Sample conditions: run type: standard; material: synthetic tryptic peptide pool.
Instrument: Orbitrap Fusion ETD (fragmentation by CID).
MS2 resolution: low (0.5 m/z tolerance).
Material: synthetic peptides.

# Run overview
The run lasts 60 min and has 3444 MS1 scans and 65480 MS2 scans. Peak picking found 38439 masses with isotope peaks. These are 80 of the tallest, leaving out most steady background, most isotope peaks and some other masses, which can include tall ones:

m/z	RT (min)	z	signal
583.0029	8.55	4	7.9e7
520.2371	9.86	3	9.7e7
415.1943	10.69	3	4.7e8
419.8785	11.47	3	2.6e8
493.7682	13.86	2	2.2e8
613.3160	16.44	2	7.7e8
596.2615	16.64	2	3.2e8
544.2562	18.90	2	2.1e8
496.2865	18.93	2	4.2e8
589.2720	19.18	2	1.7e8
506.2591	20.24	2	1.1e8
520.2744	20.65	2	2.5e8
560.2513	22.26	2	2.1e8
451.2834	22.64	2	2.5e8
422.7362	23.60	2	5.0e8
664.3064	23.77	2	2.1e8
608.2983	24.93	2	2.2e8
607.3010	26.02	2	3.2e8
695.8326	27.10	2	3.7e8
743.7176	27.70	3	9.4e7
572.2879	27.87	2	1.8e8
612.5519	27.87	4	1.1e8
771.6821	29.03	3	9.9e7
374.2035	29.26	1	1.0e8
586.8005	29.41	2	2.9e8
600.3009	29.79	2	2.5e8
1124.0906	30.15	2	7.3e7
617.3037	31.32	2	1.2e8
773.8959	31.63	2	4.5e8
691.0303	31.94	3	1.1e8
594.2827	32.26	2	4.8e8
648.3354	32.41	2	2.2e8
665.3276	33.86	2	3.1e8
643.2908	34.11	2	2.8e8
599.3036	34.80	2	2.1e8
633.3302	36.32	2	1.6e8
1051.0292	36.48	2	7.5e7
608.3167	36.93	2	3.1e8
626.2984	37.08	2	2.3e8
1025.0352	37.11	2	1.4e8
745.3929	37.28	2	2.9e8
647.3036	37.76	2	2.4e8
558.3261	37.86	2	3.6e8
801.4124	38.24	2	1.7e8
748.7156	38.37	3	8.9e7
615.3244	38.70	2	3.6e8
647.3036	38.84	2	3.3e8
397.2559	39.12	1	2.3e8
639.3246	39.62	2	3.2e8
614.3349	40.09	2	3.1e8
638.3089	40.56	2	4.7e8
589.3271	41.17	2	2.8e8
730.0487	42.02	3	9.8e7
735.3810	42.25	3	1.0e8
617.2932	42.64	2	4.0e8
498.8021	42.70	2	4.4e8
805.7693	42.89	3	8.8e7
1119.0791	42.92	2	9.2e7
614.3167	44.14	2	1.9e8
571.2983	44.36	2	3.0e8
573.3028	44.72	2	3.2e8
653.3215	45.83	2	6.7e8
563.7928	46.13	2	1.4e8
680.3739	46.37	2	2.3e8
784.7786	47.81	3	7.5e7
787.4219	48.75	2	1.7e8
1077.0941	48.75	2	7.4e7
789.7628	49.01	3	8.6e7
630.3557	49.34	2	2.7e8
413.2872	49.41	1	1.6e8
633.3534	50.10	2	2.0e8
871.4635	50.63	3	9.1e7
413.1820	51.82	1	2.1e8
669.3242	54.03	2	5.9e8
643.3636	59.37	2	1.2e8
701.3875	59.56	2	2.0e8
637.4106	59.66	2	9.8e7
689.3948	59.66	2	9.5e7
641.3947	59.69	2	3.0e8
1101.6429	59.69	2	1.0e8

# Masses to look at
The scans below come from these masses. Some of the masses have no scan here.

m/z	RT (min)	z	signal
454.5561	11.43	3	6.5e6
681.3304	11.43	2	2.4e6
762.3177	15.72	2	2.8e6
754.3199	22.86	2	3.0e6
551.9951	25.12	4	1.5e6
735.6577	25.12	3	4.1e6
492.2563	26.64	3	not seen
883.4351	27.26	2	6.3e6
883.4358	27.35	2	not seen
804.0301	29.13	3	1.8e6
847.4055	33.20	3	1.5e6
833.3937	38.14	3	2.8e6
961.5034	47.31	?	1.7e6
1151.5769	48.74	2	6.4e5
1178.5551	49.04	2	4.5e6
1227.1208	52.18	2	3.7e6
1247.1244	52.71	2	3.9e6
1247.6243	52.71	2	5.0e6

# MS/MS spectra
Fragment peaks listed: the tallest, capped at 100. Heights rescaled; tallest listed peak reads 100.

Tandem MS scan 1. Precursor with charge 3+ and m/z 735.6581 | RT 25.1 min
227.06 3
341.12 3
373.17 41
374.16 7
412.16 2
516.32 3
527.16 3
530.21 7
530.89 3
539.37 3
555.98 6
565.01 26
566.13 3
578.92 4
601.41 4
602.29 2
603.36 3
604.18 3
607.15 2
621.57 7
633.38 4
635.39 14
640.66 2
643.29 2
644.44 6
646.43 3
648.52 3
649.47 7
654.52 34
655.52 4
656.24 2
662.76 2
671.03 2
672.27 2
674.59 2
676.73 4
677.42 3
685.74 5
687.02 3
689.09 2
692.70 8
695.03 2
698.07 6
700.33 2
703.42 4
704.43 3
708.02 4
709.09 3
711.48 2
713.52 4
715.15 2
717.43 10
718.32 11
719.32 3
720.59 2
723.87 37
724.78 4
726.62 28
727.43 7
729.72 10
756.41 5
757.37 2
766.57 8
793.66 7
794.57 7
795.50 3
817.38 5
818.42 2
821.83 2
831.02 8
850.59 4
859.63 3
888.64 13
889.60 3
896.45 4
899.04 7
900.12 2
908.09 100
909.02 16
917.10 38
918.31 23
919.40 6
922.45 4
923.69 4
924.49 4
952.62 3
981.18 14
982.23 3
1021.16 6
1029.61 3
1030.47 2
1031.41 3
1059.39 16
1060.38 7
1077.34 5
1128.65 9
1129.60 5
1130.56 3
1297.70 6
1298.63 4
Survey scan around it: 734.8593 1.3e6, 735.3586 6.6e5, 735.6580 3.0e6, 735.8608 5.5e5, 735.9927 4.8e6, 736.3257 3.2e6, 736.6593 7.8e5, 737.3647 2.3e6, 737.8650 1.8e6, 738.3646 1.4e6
Leading candidate: EDGGADEHEHPLTSELDPEK 99%
Assigned peaks:
373.17	y3
601.41	y5
817.38	y7
1031.41	y9
1128.65	y10
565.01	y10(2+)
831.02	y14(2+)
888.64	y15(2+)
981.18	y18(2+)
654.52	y18(3+)
1077.34	b10
917.10	b17(2+)
1059.39	b10-H2O
908.09	b17-H2O(2+)
635.39	b12-H2O(2+) or y17(3+)
374.16	y3+i
818.42	y7+i
1060.38	b10-H2O+i
1129.60	y10+i

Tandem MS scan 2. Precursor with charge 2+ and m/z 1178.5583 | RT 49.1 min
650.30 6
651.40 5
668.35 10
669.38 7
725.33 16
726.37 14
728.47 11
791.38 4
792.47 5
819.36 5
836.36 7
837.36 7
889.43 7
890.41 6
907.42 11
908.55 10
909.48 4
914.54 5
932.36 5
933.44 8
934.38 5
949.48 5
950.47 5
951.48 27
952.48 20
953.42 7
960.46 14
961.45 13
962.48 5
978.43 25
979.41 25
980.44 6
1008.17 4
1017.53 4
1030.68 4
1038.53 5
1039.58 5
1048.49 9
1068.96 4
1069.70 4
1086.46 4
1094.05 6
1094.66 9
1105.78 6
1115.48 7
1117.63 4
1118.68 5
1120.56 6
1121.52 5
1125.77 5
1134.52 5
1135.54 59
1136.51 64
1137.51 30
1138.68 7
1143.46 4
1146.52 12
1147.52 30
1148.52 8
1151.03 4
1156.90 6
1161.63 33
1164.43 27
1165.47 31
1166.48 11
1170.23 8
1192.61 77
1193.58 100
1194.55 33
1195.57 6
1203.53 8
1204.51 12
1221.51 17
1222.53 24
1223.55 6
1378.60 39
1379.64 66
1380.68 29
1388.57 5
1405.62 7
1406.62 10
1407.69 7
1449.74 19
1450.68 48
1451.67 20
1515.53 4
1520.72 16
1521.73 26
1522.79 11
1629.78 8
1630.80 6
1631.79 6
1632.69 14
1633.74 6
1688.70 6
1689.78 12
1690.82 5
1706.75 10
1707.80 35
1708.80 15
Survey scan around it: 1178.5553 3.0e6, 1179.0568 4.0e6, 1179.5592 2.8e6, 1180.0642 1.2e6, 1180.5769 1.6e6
Leading candidate: YGWSGVWAAWGPSPEGPPETPK 99%
Assigned peaks:
668.35	y6
725.33	y7
951.48	y9
1038.53	y10
1135.54	y11
1192.61	y12
1378.60	y13
1449.74	y14
1520.72	y15
1706.75	y16
907.42	b8
978.43	b9
1164.43	b10
1221.51	b11
1405.62	b13
1688.70	b16
933.44	y9-H2O
1117.63	y11-H2O
1689.78	y16-NH3
889.43	b8-H2O
960.46	b9-H2O
1146.52	b10-H2O
1203.53	b11-H2O
950.47	a9
1136.51	a10
952.48	y9+i
1690.82	y16-NH3+i

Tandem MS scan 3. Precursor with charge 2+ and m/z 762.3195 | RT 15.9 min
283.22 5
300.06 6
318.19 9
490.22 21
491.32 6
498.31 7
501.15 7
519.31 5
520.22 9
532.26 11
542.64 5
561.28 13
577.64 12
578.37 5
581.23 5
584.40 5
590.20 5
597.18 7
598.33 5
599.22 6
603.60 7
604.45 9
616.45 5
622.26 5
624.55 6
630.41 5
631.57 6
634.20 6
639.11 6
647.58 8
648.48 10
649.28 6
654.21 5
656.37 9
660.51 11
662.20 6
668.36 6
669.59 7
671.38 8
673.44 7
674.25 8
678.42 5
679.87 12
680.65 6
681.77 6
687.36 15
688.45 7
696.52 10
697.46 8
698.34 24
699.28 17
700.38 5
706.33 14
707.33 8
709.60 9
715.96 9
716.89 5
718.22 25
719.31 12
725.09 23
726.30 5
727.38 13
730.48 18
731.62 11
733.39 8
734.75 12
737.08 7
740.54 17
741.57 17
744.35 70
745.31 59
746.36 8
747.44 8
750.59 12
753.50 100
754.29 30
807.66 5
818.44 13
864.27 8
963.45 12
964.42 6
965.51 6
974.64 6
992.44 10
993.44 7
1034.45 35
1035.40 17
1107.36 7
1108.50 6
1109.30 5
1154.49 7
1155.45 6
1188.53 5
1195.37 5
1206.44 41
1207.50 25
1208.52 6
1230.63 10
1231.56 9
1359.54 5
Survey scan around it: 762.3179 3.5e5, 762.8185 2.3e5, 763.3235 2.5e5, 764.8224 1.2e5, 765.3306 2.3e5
Leading candidate: TVQDDM[+15.9949]GTQDVGQGG 99%
Assigned peaks:
318.19	y4
532.26	y6
660.51	y7
818.44	y9
1195.37	y12
706.33	b6
864.27	b8
992.44	b9
1107.36	b10
1206.44	b11
744.35	y8-NH3
1188.53	b11-H2O
678.42	a6
753.50	p-H2O(2+)
707.33	b6+i
993.44	b9+i
1108.50	b10+i
1207.50	b11+i

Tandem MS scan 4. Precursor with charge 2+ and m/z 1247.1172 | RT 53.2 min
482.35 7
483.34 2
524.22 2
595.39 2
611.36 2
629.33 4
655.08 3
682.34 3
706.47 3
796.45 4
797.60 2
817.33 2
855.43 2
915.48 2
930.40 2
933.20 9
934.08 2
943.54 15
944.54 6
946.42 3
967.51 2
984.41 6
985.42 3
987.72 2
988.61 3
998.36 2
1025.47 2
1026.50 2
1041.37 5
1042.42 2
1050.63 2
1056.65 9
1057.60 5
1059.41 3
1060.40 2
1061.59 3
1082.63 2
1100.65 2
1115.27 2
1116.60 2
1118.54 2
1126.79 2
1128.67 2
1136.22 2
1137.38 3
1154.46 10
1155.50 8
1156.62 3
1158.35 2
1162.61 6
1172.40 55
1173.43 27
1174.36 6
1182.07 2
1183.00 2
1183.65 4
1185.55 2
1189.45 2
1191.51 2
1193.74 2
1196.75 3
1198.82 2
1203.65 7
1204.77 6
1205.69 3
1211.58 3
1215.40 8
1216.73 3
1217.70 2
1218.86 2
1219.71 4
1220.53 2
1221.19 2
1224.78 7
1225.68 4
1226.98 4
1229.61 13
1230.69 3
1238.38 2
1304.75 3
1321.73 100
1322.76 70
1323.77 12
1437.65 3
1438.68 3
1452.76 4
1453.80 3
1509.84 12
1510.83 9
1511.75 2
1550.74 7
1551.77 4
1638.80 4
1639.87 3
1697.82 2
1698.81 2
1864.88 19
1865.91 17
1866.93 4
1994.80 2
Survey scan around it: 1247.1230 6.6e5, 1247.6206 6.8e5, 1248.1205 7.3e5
Leading candidate: IEEEQPEEGMPPAIFNSLPLPR 99%
Assigned peaks:
482.35	y4
595.39	y5
682.34	y6
796.45	y7
943.54	y8
1056.65	y9
1224.78	y11
1321.73	y12
1452.76	y13
1509.84	y14
1638.80	y15
1864.88	y17
933.20	y17(2+)
1061.59	y19(2+)
629.33	b5
855.43	b7
984.41	b8
1041.37	b9
1172.40	b10
1437.65	b13
1550.74	b14
1697.82	b15
1304.75	y12-NH3
1154.46	b10-H2O
797.60	y7+i
944.54	y8+i
985.42	b8+i
1042.42	b9+i
1057.60	y9+i
1173.43	b10+i
1225.68	y11+i
1322.76	y12+i
1438.68	b13+i
1453.80	y13+i
1510.83	y14+i
1551.77	b14+i
1639.87	y15+i
1698.81	b15+i
1865.91	y17+i

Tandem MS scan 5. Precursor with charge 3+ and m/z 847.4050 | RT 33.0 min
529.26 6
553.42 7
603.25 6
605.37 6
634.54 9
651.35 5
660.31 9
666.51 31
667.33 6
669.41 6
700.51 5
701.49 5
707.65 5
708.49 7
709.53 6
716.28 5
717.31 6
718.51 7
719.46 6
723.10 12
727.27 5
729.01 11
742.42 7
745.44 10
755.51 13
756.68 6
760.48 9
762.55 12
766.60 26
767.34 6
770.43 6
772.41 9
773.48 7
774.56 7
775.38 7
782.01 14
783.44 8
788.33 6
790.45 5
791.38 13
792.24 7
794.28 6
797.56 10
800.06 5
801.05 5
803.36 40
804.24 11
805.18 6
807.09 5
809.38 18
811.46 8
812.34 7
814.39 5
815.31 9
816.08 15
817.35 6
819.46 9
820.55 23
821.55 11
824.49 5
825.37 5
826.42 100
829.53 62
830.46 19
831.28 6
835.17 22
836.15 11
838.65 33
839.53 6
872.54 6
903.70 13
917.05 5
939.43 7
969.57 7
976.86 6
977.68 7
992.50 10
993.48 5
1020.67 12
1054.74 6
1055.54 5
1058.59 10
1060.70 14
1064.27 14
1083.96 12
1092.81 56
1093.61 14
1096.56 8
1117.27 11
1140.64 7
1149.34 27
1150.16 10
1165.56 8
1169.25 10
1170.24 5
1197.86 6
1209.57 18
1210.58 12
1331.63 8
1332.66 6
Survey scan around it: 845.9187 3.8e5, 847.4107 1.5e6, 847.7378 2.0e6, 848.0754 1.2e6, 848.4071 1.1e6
Leading candidate: DQLGSSFHSHLPELHM[+15.9949]FQTQGK 98%
Assigned peaks:
708.49	y6
992.50	y8
1331.63	y11
666.51	y11(2+)
723.10	y12(2+)
791.38	y13(2+)
903.70	y15(2+)
1020.67	y17(2+)
1064.27	y18(2+)
1092.81	y19(2+)
729.01	y19(3+)
1149.34	y20(2+)
809.38	y21(3+)
872.54	b8
1096.56	b10
1209.57	b11
1169.25	b20(2+)
993.48	y8+i
1210.58	b11+i
1332.66	y11+i

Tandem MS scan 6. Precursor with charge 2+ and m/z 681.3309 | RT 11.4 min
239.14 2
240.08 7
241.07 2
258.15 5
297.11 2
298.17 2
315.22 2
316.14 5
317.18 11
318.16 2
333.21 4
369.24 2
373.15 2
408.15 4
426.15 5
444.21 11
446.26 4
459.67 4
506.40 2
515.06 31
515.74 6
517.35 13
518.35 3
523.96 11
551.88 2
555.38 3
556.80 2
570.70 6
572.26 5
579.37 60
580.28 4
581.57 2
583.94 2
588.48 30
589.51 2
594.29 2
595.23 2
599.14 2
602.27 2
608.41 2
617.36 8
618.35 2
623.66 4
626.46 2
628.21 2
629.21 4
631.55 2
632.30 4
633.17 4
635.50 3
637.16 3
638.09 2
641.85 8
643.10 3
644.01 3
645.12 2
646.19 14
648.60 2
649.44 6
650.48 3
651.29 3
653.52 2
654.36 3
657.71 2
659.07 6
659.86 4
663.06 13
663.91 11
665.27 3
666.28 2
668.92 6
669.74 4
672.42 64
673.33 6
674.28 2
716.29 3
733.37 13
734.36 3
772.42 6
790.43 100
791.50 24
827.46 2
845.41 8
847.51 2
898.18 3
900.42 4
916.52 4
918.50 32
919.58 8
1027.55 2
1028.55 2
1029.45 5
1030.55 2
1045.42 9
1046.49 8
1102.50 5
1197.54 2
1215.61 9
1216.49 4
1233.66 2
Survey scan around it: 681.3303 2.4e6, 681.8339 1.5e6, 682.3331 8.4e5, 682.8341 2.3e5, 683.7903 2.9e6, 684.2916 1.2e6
Leading candidate: ADEQKGSEAEGLK 99%
Assigned peaks:
317.18	y3
446.26	y4
517.35	y5
733.37	y7
790.43	y8
918.50	y9
523.96	y10(2+)
588.48	y11(2+)
316.14	b3
444.21	b4
572.26	b5
629.21	b6
716.29	b7
845.41	b8
916.52	b9
1045.42	b10
1102.50	b11
1215.61	b12
772.42	y8-H2O
900.42	y9-H2O
579.37	y11-H2O(2+)
298.17	b3-H2O
426.15	b4-H2O
555.38	b5-NH3
827.46	b8-H2O
1197.54	b12-H2O
646.19	y12(2+) or y6
672.42	p-H2O(2+)
518.35	y5+i
734.36	y7+i
791.50	y8+i
919.58	y9+i
1216.49	b12+i

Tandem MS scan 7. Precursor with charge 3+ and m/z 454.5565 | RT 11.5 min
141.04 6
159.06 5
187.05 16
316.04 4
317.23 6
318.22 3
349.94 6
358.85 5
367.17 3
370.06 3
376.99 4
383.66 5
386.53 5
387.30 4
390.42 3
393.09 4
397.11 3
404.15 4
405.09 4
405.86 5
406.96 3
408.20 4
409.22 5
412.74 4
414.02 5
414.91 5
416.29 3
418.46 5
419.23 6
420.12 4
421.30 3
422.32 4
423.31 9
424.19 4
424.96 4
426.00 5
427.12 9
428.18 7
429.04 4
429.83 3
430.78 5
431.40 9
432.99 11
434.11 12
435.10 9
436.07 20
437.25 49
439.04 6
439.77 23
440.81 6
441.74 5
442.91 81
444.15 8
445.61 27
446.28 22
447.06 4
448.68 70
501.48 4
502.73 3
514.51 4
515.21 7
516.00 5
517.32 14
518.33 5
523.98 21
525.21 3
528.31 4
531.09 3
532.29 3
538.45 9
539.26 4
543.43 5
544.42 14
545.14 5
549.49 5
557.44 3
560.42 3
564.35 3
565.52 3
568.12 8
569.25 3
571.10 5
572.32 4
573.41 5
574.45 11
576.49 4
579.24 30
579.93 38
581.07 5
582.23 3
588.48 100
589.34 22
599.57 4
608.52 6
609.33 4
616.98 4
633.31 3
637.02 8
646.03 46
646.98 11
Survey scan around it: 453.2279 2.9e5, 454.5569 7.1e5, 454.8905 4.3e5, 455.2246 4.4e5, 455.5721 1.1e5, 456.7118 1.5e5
Same neutral mass as scan 6, at another charge and at about the same time. Shared peaks include that scan's b3, y3, y4, y5, y10(2+) and y11(2+).
Leading candidate: ADEQKGSEAEGLK 99%
Assigned peaks:
317.23	y3
446.28	y4
517.32	y5
523.98	y10(2+)
588.48	y11(2+)
646.03	y12(2+)
187.05	b2
316.04	b3
423.31	b8(2+)
427.12	b4-NH3
448.68	p-H2O(3+)
518.33	y5+i

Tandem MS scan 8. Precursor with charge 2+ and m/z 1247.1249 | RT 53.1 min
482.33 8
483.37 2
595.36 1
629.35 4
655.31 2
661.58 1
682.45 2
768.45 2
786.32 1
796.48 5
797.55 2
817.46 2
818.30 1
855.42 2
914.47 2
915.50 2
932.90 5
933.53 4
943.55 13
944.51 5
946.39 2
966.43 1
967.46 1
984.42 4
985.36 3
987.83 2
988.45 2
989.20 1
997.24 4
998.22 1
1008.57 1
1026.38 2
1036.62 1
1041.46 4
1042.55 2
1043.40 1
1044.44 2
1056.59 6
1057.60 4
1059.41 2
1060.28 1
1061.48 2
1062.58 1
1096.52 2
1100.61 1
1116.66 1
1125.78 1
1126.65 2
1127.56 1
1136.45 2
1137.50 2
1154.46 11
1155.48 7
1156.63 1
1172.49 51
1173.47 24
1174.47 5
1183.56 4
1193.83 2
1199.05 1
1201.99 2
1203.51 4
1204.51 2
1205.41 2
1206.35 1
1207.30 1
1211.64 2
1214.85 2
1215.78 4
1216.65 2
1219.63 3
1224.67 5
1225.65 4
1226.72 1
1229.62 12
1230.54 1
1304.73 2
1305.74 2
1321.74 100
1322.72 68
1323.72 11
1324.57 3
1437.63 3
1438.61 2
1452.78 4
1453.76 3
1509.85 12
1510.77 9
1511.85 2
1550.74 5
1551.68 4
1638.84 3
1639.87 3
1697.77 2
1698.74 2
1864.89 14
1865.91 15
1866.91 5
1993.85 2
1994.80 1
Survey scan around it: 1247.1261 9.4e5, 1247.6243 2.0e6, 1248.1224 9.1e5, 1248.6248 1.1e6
Same precursor as scan 4 and at about the same time. The peaks in common include that scan's y11, y12, y13, y14, y15, y17, y17(2+) and y19(2+).
Leading candidate: IEEEQPEEGMPPAIFNSLPLPR 99%
Assigned peaks:
482.33	y4
682.45	y6
796.48	y7
943.55	y8
1056.59	y9
1224.67	y11
1321.74	y12
1452.78	y13
1509.85	y14
1638.84	y15
1864.89	y17
932.90	y17(2+)
997.24	y18(2+)
1061.48	y19(2+)
629.35	b5
984.42	b8
1041.46	b9
1172.49	b10
1437.63	b13
1550.74	b14
1154.46	b10-H2O
483.37	y4+i
797.55	y7+i
944.51	y8+i
985.36	b8+i
1042.55	b9+i
1057.60	y9+i
1173.47	b10+i
1225.65	y11+i
1322.72	y12+i
1438.61	b13+i
1453.76	y13+i
1510.77	y14+i
1551.68	b14+i
1639.87	y15+i
1865.91	y17+i

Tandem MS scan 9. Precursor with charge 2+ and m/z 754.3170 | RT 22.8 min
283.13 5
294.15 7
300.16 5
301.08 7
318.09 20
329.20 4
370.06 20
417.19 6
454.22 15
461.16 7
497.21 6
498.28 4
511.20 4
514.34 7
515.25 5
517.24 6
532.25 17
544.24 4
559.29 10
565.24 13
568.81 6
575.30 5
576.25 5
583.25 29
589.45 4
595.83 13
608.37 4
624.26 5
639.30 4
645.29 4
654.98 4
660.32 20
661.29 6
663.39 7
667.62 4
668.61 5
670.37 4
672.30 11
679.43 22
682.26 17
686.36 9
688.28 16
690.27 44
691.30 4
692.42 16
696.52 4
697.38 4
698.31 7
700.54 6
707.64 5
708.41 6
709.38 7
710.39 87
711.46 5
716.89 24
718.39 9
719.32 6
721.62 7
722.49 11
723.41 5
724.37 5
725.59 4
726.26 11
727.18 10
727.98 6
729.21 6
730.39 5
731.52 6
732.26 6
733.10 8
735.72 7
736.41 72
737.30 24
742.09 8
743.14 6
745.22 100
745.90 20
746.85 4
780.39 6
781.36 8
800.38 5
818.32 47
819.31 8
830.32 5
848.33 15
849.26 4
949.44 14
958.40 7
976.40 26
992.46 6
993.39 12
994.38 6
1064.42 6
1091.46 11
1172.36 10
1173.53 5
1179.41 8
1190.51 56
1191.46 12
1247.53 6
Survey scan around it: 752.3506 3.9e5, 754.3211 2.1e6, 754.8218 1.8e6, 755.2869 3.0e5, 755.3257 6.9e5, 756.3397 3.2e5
Compared with scan 3, the neutral mass is about 16.00 Da lighter. Recurring here: that scan's y4, y6, y7 and y9. Moved by the same mass: scan 3's b6 to 690.27, b8 to 848.33, b9 to 976.40, b10 to 1091.46, b11 to 1190.51.
Leading candidate: TVQDDMGTQDVGQGG 99%
Assigned peaks:
318.09	y4
417.19	y5
532.25	y6
660.32	y7
818.32	y9
949.44	y10
1064.42	y11
1179.41	y12
329.20	b3
559.29	b5
690.27	b6
848.33	b8
976.40	b9
1091.46	b10
1190.51	b11
1247.53	b12
300.16	y4-H2O
800.38	y9-H2O
672.30	b6-H2O
830.32	b8-H2O
958.40	b9-H2O
745.22	p-H2O(2+)
661.29	y7+i
691.30	b6+i
819.31	y9+i
849.26	b8+i
1191.46	b11+i

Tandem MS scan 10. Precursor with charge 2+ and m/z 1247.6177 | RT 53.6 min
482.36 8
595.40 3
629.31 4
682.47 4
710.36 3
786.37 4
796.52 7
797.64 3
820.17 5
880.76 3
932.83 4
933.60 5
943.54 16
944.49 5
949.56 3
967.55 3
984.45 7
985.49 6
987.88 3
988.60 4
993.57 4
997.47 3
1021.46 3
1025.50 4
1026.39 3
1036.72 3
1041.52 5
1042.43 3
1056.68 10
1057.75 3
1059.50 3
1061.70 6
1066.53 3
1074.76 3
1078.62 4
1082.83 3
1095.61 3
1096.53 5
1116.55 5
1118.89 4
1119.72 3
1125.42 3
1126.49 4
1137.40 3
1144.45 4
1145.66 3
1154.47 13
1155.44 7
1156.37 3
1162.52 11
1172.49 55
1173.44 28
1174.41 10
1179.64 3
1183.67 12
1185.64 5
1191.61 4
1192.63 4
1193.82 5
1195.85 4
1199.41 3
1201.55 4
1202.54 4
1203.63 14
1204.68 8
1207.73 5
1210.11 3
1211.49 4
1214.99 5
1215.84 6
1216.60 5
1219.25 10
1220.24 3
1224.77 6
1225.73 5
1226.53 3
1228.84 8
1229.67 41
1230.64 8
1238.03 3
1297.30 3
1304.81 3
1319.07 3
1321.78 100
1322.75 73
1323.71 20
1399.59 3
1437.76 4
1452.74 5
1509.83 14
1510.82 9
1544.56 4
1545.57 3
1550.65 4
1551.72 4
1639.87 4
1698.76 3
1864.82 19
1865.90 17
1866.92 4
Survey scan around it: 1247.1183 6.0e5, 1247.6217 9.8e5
Leading candidate: IEEEQPEEGMPPAIFNSLPLPR selected as M+1 45% or IEEEQ[+0.9840]PEEGMPPAIFNSLPLPR 10%
Either deamidation, or the instrument picked a heavier isotope.
Assigned peaks under the best match:
482.36	y4
595.40	y5
682.47	y6
796.52	y7
943.54	y8
1056.68	y9
1224.77	y11
1321.78	y12
1452.74	y13
1509.83	y14
1864.82	y17
629.31	b5
984.45	b8
1041.52	b9
1172.49	b10
1437.76	b13
1550.65	b14
1207.73	y11-NH3
1304.81	y12-NH3
967.55	b8-NH3
1154.47	b10-H2O
1144.45	a10
797.64	y7+i
944.49	y8+i
1042.43	b9+i
1057.75	y9+i
1173.44	b10+i
1225.73	y11+i
1322.75	y12+i
1510.82	y14+i
1551.72	b14+i
1865.90	y17+i

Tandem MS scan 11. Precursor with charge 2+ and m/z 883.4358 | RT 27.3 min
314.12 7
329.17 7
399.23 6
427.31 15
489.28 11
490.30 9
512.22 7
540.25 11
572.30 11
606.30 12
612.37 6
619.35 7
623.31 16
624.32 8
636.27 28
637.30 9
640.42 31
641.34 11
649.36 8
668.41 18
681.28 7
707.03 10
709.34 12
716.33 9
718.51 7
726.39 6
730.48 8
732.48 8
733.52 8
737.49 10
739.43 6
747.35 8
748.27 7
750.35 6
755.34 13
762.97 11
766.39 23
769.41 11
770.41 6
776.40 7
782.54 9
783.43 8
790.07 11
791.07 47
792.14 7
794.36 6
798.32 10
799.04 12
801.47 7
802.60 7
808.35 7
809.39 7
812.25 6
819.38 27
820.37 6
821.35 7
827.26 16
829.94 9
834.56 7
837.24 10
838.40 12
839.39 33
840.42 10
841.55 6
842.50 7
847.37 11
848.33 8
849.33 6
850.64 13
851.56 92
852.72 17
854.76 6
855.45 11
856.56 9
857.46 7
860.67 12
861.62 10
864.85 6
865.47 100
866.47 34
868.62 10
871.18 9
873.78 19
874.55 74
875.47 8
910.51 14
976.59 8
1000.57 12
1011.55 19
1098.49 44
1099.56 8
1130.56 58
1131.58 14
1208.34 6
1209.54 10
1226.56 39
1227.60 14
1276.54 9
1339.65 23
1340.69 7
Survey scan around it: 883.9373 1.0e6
Leading candidate: PSEIIQSTYQETQNK 99%
Assigned peaks:
490.30	y4
619.35	y5
747.35	y6
910.51	y7
1011.55	y8
1098.49	y9
1226.56	y10
1339.65	y11
314.12	b3
427.31	b4
540.25	b5
668.41	b6
755.34	b7
1276.54	b11
1209.54	y10-NH3
737.49	b7-H2O
838.40	b8-H2O
839.39	b8-NH3
1130.56	b10-NH3
399.23	a4
640.42	a6
874.55	p-H2O(2+)
840.42	b8-NH3+i
1099.56	y9+i
1131.58	b10-NH3+i
1227.60	y10+i
1340.69	y11+i

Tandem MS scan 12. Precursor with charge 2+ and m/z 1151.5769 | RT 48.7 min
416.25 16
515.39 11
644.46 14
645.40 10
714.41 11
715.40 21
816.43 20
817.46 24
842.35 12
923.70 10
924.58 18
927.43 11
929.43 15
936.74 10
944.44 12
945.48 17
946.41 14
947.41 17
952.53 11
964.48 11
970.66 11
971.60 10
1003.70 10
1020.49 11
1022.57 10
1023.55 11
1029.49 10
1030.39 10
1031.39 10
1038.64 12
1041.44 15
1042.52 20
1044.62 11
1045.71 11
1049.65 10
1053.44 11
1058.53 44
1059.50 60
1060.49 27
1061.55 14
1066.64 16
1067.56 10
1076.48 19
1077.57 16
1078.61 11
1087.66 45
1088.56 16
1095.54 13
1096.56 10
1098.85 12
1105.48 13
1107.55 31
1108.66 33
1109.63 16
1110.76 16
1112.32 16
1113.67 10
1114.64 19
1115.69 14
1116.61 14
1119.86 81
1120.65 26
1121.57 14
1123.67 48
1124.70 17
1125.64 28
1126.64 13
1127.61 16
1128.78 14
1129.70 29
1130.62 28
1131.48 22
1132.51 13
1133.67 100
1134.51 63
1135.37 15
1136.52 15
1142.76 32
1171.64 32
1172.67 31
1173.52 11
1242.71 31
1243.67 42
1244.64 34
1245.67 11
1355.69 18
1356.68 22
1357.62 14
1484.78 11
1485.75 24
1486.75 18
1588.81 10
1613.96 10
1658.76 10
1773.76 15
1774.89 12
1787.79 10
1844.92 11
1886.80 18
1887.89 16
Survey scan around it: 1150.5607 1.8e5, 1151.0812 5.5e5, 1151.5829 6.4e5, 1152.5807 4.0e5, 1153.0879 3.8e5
Leading candidate: ASEAVAC[+57.0215]GAELALNQ[+0.9840]TAEVLQR 20% or ASEAVAC[+57.0215]GAELALNQTAEVLQR selected as M+1 5%
Either deamidation, or the instrument picked a heavier isotope.
Assigned peaks under the best match:
416.25	y3
515.39	y4
644.46	y5
715.40	y6
816.43	y7
945.48	y8
1243.67	y11
1356.68	y12
1485.75	y13
1613.96	y15
1773.76	y16
1844.92	y17
817.46	b9
1658.76	b17
1787.79	b18
1886.80	b19
927.43	y8-H2O
1059.50	y9 or b11
1142.76	p-H2O(2+)
1244.64	y11+i
1774.89	y16+i
1887.89	b19+i

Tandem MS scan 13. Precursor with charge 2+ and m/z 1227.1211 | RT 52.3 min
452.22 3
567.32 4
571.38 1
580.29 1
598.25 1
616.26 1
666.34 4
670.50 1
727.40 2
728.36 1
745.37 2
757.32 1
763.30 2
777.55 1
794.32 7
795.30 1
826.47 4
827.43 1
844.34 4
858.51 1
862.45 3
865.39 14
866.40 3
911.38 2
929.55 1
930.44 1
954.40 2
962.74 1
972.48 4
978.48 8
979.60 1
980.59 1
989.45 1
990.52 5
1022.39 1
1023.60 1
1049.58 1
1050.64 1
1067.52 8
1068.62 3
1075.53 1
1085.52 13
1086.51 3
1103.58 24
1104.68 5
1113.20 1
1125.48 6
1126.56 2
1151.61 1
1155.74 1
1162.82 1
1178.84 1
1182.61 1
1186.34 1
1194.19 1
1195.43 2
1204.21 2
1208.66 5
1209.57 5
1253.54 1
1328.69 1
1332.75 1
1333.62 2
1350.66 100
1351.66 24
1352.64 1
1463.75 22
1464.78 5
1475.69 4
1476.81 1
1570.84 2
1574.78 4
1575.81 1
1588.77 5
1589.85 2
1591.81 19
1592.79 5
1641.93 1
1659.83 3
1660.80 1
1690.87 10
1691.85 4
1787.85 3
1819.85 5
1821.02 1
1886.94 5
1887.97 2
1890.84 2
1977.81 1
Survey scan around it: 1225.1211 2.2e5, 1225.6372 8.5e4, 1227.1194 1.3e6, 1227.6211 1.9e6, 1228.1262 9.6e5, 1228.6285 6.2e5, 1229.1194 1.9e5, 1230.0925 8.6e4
Leading candidate: SSSLTSAEVQLPQFLAQVDNYR 99%
Assigned peaks:
452.22	y3
567.32	y4
666.34	y5
794.32	y6
865.39	y7
978.48	y8
1125.48	y9
1350.66	y11
1463.75	y12
1591.81	y13
1690.87	y14
1819.85	y15
1890.84	y16
862.45	b9
990.52	b10
1103.58	b11
1328.69	b13
1475.69	b14
1588.77	b15
1659.83	b16
1787.85	b17
1886.94	b18
1333.62	y11-NH3
1574.78	y13-NH3
745.37	b8-H2O
844.34	b9-H2O
972.48	b10-H2O
1085.52	b11-H2O
795.30	y6+i
866.40	y7+i
979.60	y8+i
1104.68	b11+i
1126.56	y9+i
1351.66	y11+i
1464.78	y12+i
1476.81	b14+i
1575.81	y13-NH3+i
1589.85	b15+i
1592.79	y13+i
1660.80	b16+i
1691.85	y14+i
1821.02	y15+i
1887.97	b18+i

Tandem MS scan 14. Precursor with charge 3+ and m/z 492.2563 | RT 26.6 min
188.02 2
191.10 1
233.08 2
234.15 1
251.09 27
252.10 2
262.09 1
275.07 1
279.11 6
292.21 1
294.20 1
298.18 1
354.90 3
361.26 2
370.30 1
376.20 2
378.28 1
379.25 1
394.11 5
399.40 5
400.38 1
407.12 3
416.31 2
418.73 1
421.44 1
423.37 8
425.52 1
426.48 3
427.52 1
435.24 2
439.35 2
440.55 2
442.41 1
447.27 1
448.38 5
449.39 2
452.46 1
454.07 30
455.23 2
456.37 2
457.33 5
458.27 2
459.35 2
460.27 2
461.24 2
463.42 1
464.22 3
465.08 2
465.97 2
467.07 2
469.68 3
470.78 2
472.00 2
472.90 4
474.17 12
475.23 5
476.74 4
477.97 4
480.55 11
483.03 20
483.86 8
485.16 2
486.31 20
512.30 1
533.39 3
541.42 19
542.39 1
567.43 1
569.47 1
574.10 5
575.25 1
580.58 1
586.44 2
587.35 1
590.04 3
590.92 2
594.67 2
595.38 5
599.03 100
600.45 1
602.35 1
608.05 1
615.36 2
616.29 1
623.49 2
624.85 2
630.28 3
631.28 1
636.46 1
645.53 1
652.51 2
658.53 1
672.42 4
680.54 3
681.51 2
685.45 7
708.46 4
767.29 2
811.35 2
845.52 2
Leading candidate: DYDVHHLHRGLL 99%
Assigned peaks:
595.38	y5
708.46	y6
354.90	y6(2+)
423.37	y7(2+)
541.42	y9(2+)
599.03	y10(2+)
680.54	y11(2+)
454.07	y11(3+)
279.11	b2
394.11	b3
630.28	b5
251.09	a2
486.31	p-H2O(3+)
631.28	b5+i

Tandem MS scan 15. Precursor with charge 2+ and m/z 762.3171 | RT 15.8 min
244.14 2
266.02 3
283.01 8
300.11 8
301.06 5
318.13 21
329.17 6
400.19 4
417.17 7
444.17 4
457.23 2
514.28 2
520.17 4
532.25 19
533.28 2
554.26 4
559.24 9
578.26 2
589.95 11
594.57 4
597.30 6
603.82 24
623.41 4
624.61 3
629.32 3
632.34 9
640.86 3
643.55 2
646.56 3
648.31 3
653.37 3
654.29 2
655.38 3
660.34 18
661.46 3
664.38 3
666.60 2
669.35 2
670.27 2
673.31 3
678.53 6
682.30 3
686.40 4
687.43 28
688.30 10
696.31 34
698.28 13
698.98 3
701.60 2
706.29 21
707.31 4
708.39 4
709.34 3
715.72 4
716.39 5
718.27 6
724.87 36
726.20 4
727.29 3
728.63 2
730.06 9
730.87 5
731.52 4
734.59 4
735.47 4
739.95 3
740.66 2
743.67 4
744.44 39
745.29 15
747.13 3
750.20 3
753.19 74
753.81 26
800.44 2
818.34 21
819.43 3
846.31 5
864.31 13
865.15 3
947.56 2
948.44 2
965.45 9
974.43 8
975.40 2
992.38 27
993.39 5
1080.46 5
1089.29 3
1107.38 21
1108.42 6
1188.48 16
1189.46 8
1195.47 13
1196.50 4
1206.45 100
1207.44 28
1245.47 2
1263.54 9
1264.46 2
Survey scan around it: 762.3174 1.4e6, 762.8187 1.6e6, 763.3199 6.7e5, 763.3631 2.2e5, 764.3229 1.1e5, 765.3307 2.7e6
Same precursor as scan 3 and at about the same time. Recurring here: scan 3's b9, b10, b11, y4, y6, y7, y9 and y12.
Leading candidate: TVQDDM[+15.9949]GTQDVGQGG 99%
Assigned peaks:
318.13	y4
417.17	y5
532.25	y6
660.34	y7
818.34	y9
965.45	y10
1080.46	y11
1195.47	y12
329.17	b3
444.17	b4
559.24	b5
706.29	b6
864.31	b8
992.38	b9
1107.38	b10
1206.45	b11
1263.54	b12
300.11	y4-H2O
400.19	y5-NH3
514.28	y6-H2O
846.31	b8-H2O
974.43	b9-H2O
1188.48	b11-H2O
1245.47	b12-H2O
753.19	p-H2O(2+)
533.28	y6+i
661.46	y7+i
707.31	b6+i
819.43	y9+i
865.15	b8+i
993.39	b9+i
1108.42	b10+i
1196.50	y12+i
1207.44	b11+i
1264.46	b12+i

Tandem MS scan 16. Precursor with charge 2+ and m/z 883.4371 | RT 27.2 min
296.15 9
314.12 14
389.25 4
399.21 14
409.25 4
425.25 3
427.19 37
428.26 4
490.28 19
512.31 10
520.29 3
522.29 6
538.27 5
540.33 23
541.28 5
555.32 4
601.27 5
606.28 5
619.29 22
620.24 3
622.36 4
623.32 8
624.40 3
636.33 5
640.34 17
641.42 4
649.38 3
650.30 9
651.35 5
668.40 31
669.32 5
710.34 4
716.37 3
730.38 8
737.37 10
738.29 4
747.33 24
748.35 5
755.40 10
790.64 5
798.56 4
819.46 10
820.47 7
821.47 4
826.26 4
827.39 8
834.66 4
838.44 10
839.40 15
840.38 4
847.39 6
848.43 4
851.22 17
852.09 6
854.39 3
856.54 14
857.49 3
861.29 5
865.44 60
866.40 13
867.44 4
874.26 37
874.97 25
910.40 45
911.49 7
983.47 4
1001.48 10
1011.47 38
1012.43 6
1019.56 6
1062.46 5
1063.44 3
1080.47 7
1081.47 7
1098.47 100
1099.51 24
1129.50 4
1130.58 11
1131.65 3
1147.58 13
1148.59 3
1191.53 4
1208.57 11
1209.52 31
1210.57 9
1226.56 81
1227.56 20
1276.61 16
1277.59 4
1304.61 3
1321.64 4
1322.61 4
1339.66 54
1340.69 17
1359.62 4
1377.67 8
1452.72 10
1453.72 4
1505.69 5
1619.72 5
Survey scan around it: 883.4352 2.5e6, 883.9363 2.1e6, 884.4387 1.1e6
Same precursor as scan 11 and at about the same time. Shared peaks include scan 11's y4, y5, y6, y7, y8, y9, y10 and y11.
Leading candidate: PSEIIQSTYQETQNK 99%
Assigned peaks:
389.25	y3
490.28	y4
619.29	y5
747.33	y6
910.40	y7
1011.47	y8
1098.47	y9
1226.56	y10
1339.66	y11
1452.72	y12
314.12	b3
427.19	b4
540.33	b5
668.40	b6
755.40	b7
856.54	b8
1019.56	b9
1147.58	b10
1276.61	b11
1377.67	b12
1505.69	b13
1619.72	b14
601.27	y5-H2O
730.38	y6-NH3
1080.47	y9-H2O
1081.47	y9-NH3
1208.57	y10-H2O
1209.52	y10-NH3
1321.64	y11-H2O
1322.61	y11-NH3
296.15	b3-H2O
409.25	b4-H2O
522.29	b5-H2O
650.30	b6-H2O
737.37	b7-H2O
838.44	b8-H2O
839.40	b8-NH3
1001.48	b9-H2O
1129.50	b10-H2O
1130.58	b10-NH3
1359.62	b12-H2O
399.21	a4
512.31	a5
640.34	a6
874.26	p-H2O(2+)
428.26	b4+i
541.28	b5+i
620.24	y5+i
669.32	b6+i
748.35	y6+i
840.38	b8-NH3+i
857.49	b8+i
911.49	y7+i
1012.43	y8+i
1099.51	y9+i
1131.65	b10-NH3+i
1148.59	b10+i
1210.57	y10-NH3+i
1227.56	y10+i
1277.59	b11+i
1340.69	y11+i
1453.72	y12+i

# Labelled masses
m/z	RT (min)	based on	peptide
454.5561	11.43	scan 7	ADEQKGSEAEGLK
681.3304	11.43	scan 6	ADEQKGSEAEGLK
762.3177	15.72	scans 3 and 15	TVQDDM[+15.9949]GTQDVGQGG
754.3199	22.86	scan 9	TVQDDMGTQDVGQGG
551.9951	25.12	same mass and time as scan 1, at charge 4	EDGGADEHEHPLTSELDPEK
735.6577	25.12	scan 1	EDGGADEHEHPLTSELDPEK
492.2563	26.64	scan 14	DYDVHHLHRGLL
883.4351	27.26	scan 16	PSEIIQSTYQETQNK
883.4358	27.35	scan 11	PSEIIQSTYQETQNK
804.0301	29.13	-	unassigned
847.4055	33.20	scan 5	DQLGSSFHSHLPELHM[+15.9949]FQTQGK
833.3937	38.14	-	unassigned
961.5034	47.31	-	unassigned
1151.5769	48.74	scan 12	ASEAVAC[+57.0215]GAELALNQ[+0.9840]TAEVLQR (only a guess)
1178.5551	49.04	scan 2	YGWSGVWAAWGPSPEGPPETPK
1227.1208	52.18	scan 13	SSSLTSAEVQLPQFLAQVDNYR
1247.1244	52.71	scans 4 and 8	IEEEQPEEGMPPAIFNSLPLPR
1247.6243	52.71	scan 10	IEEEQPEEGMPPAIFNSLPLPR selected as M+1 (only a guess)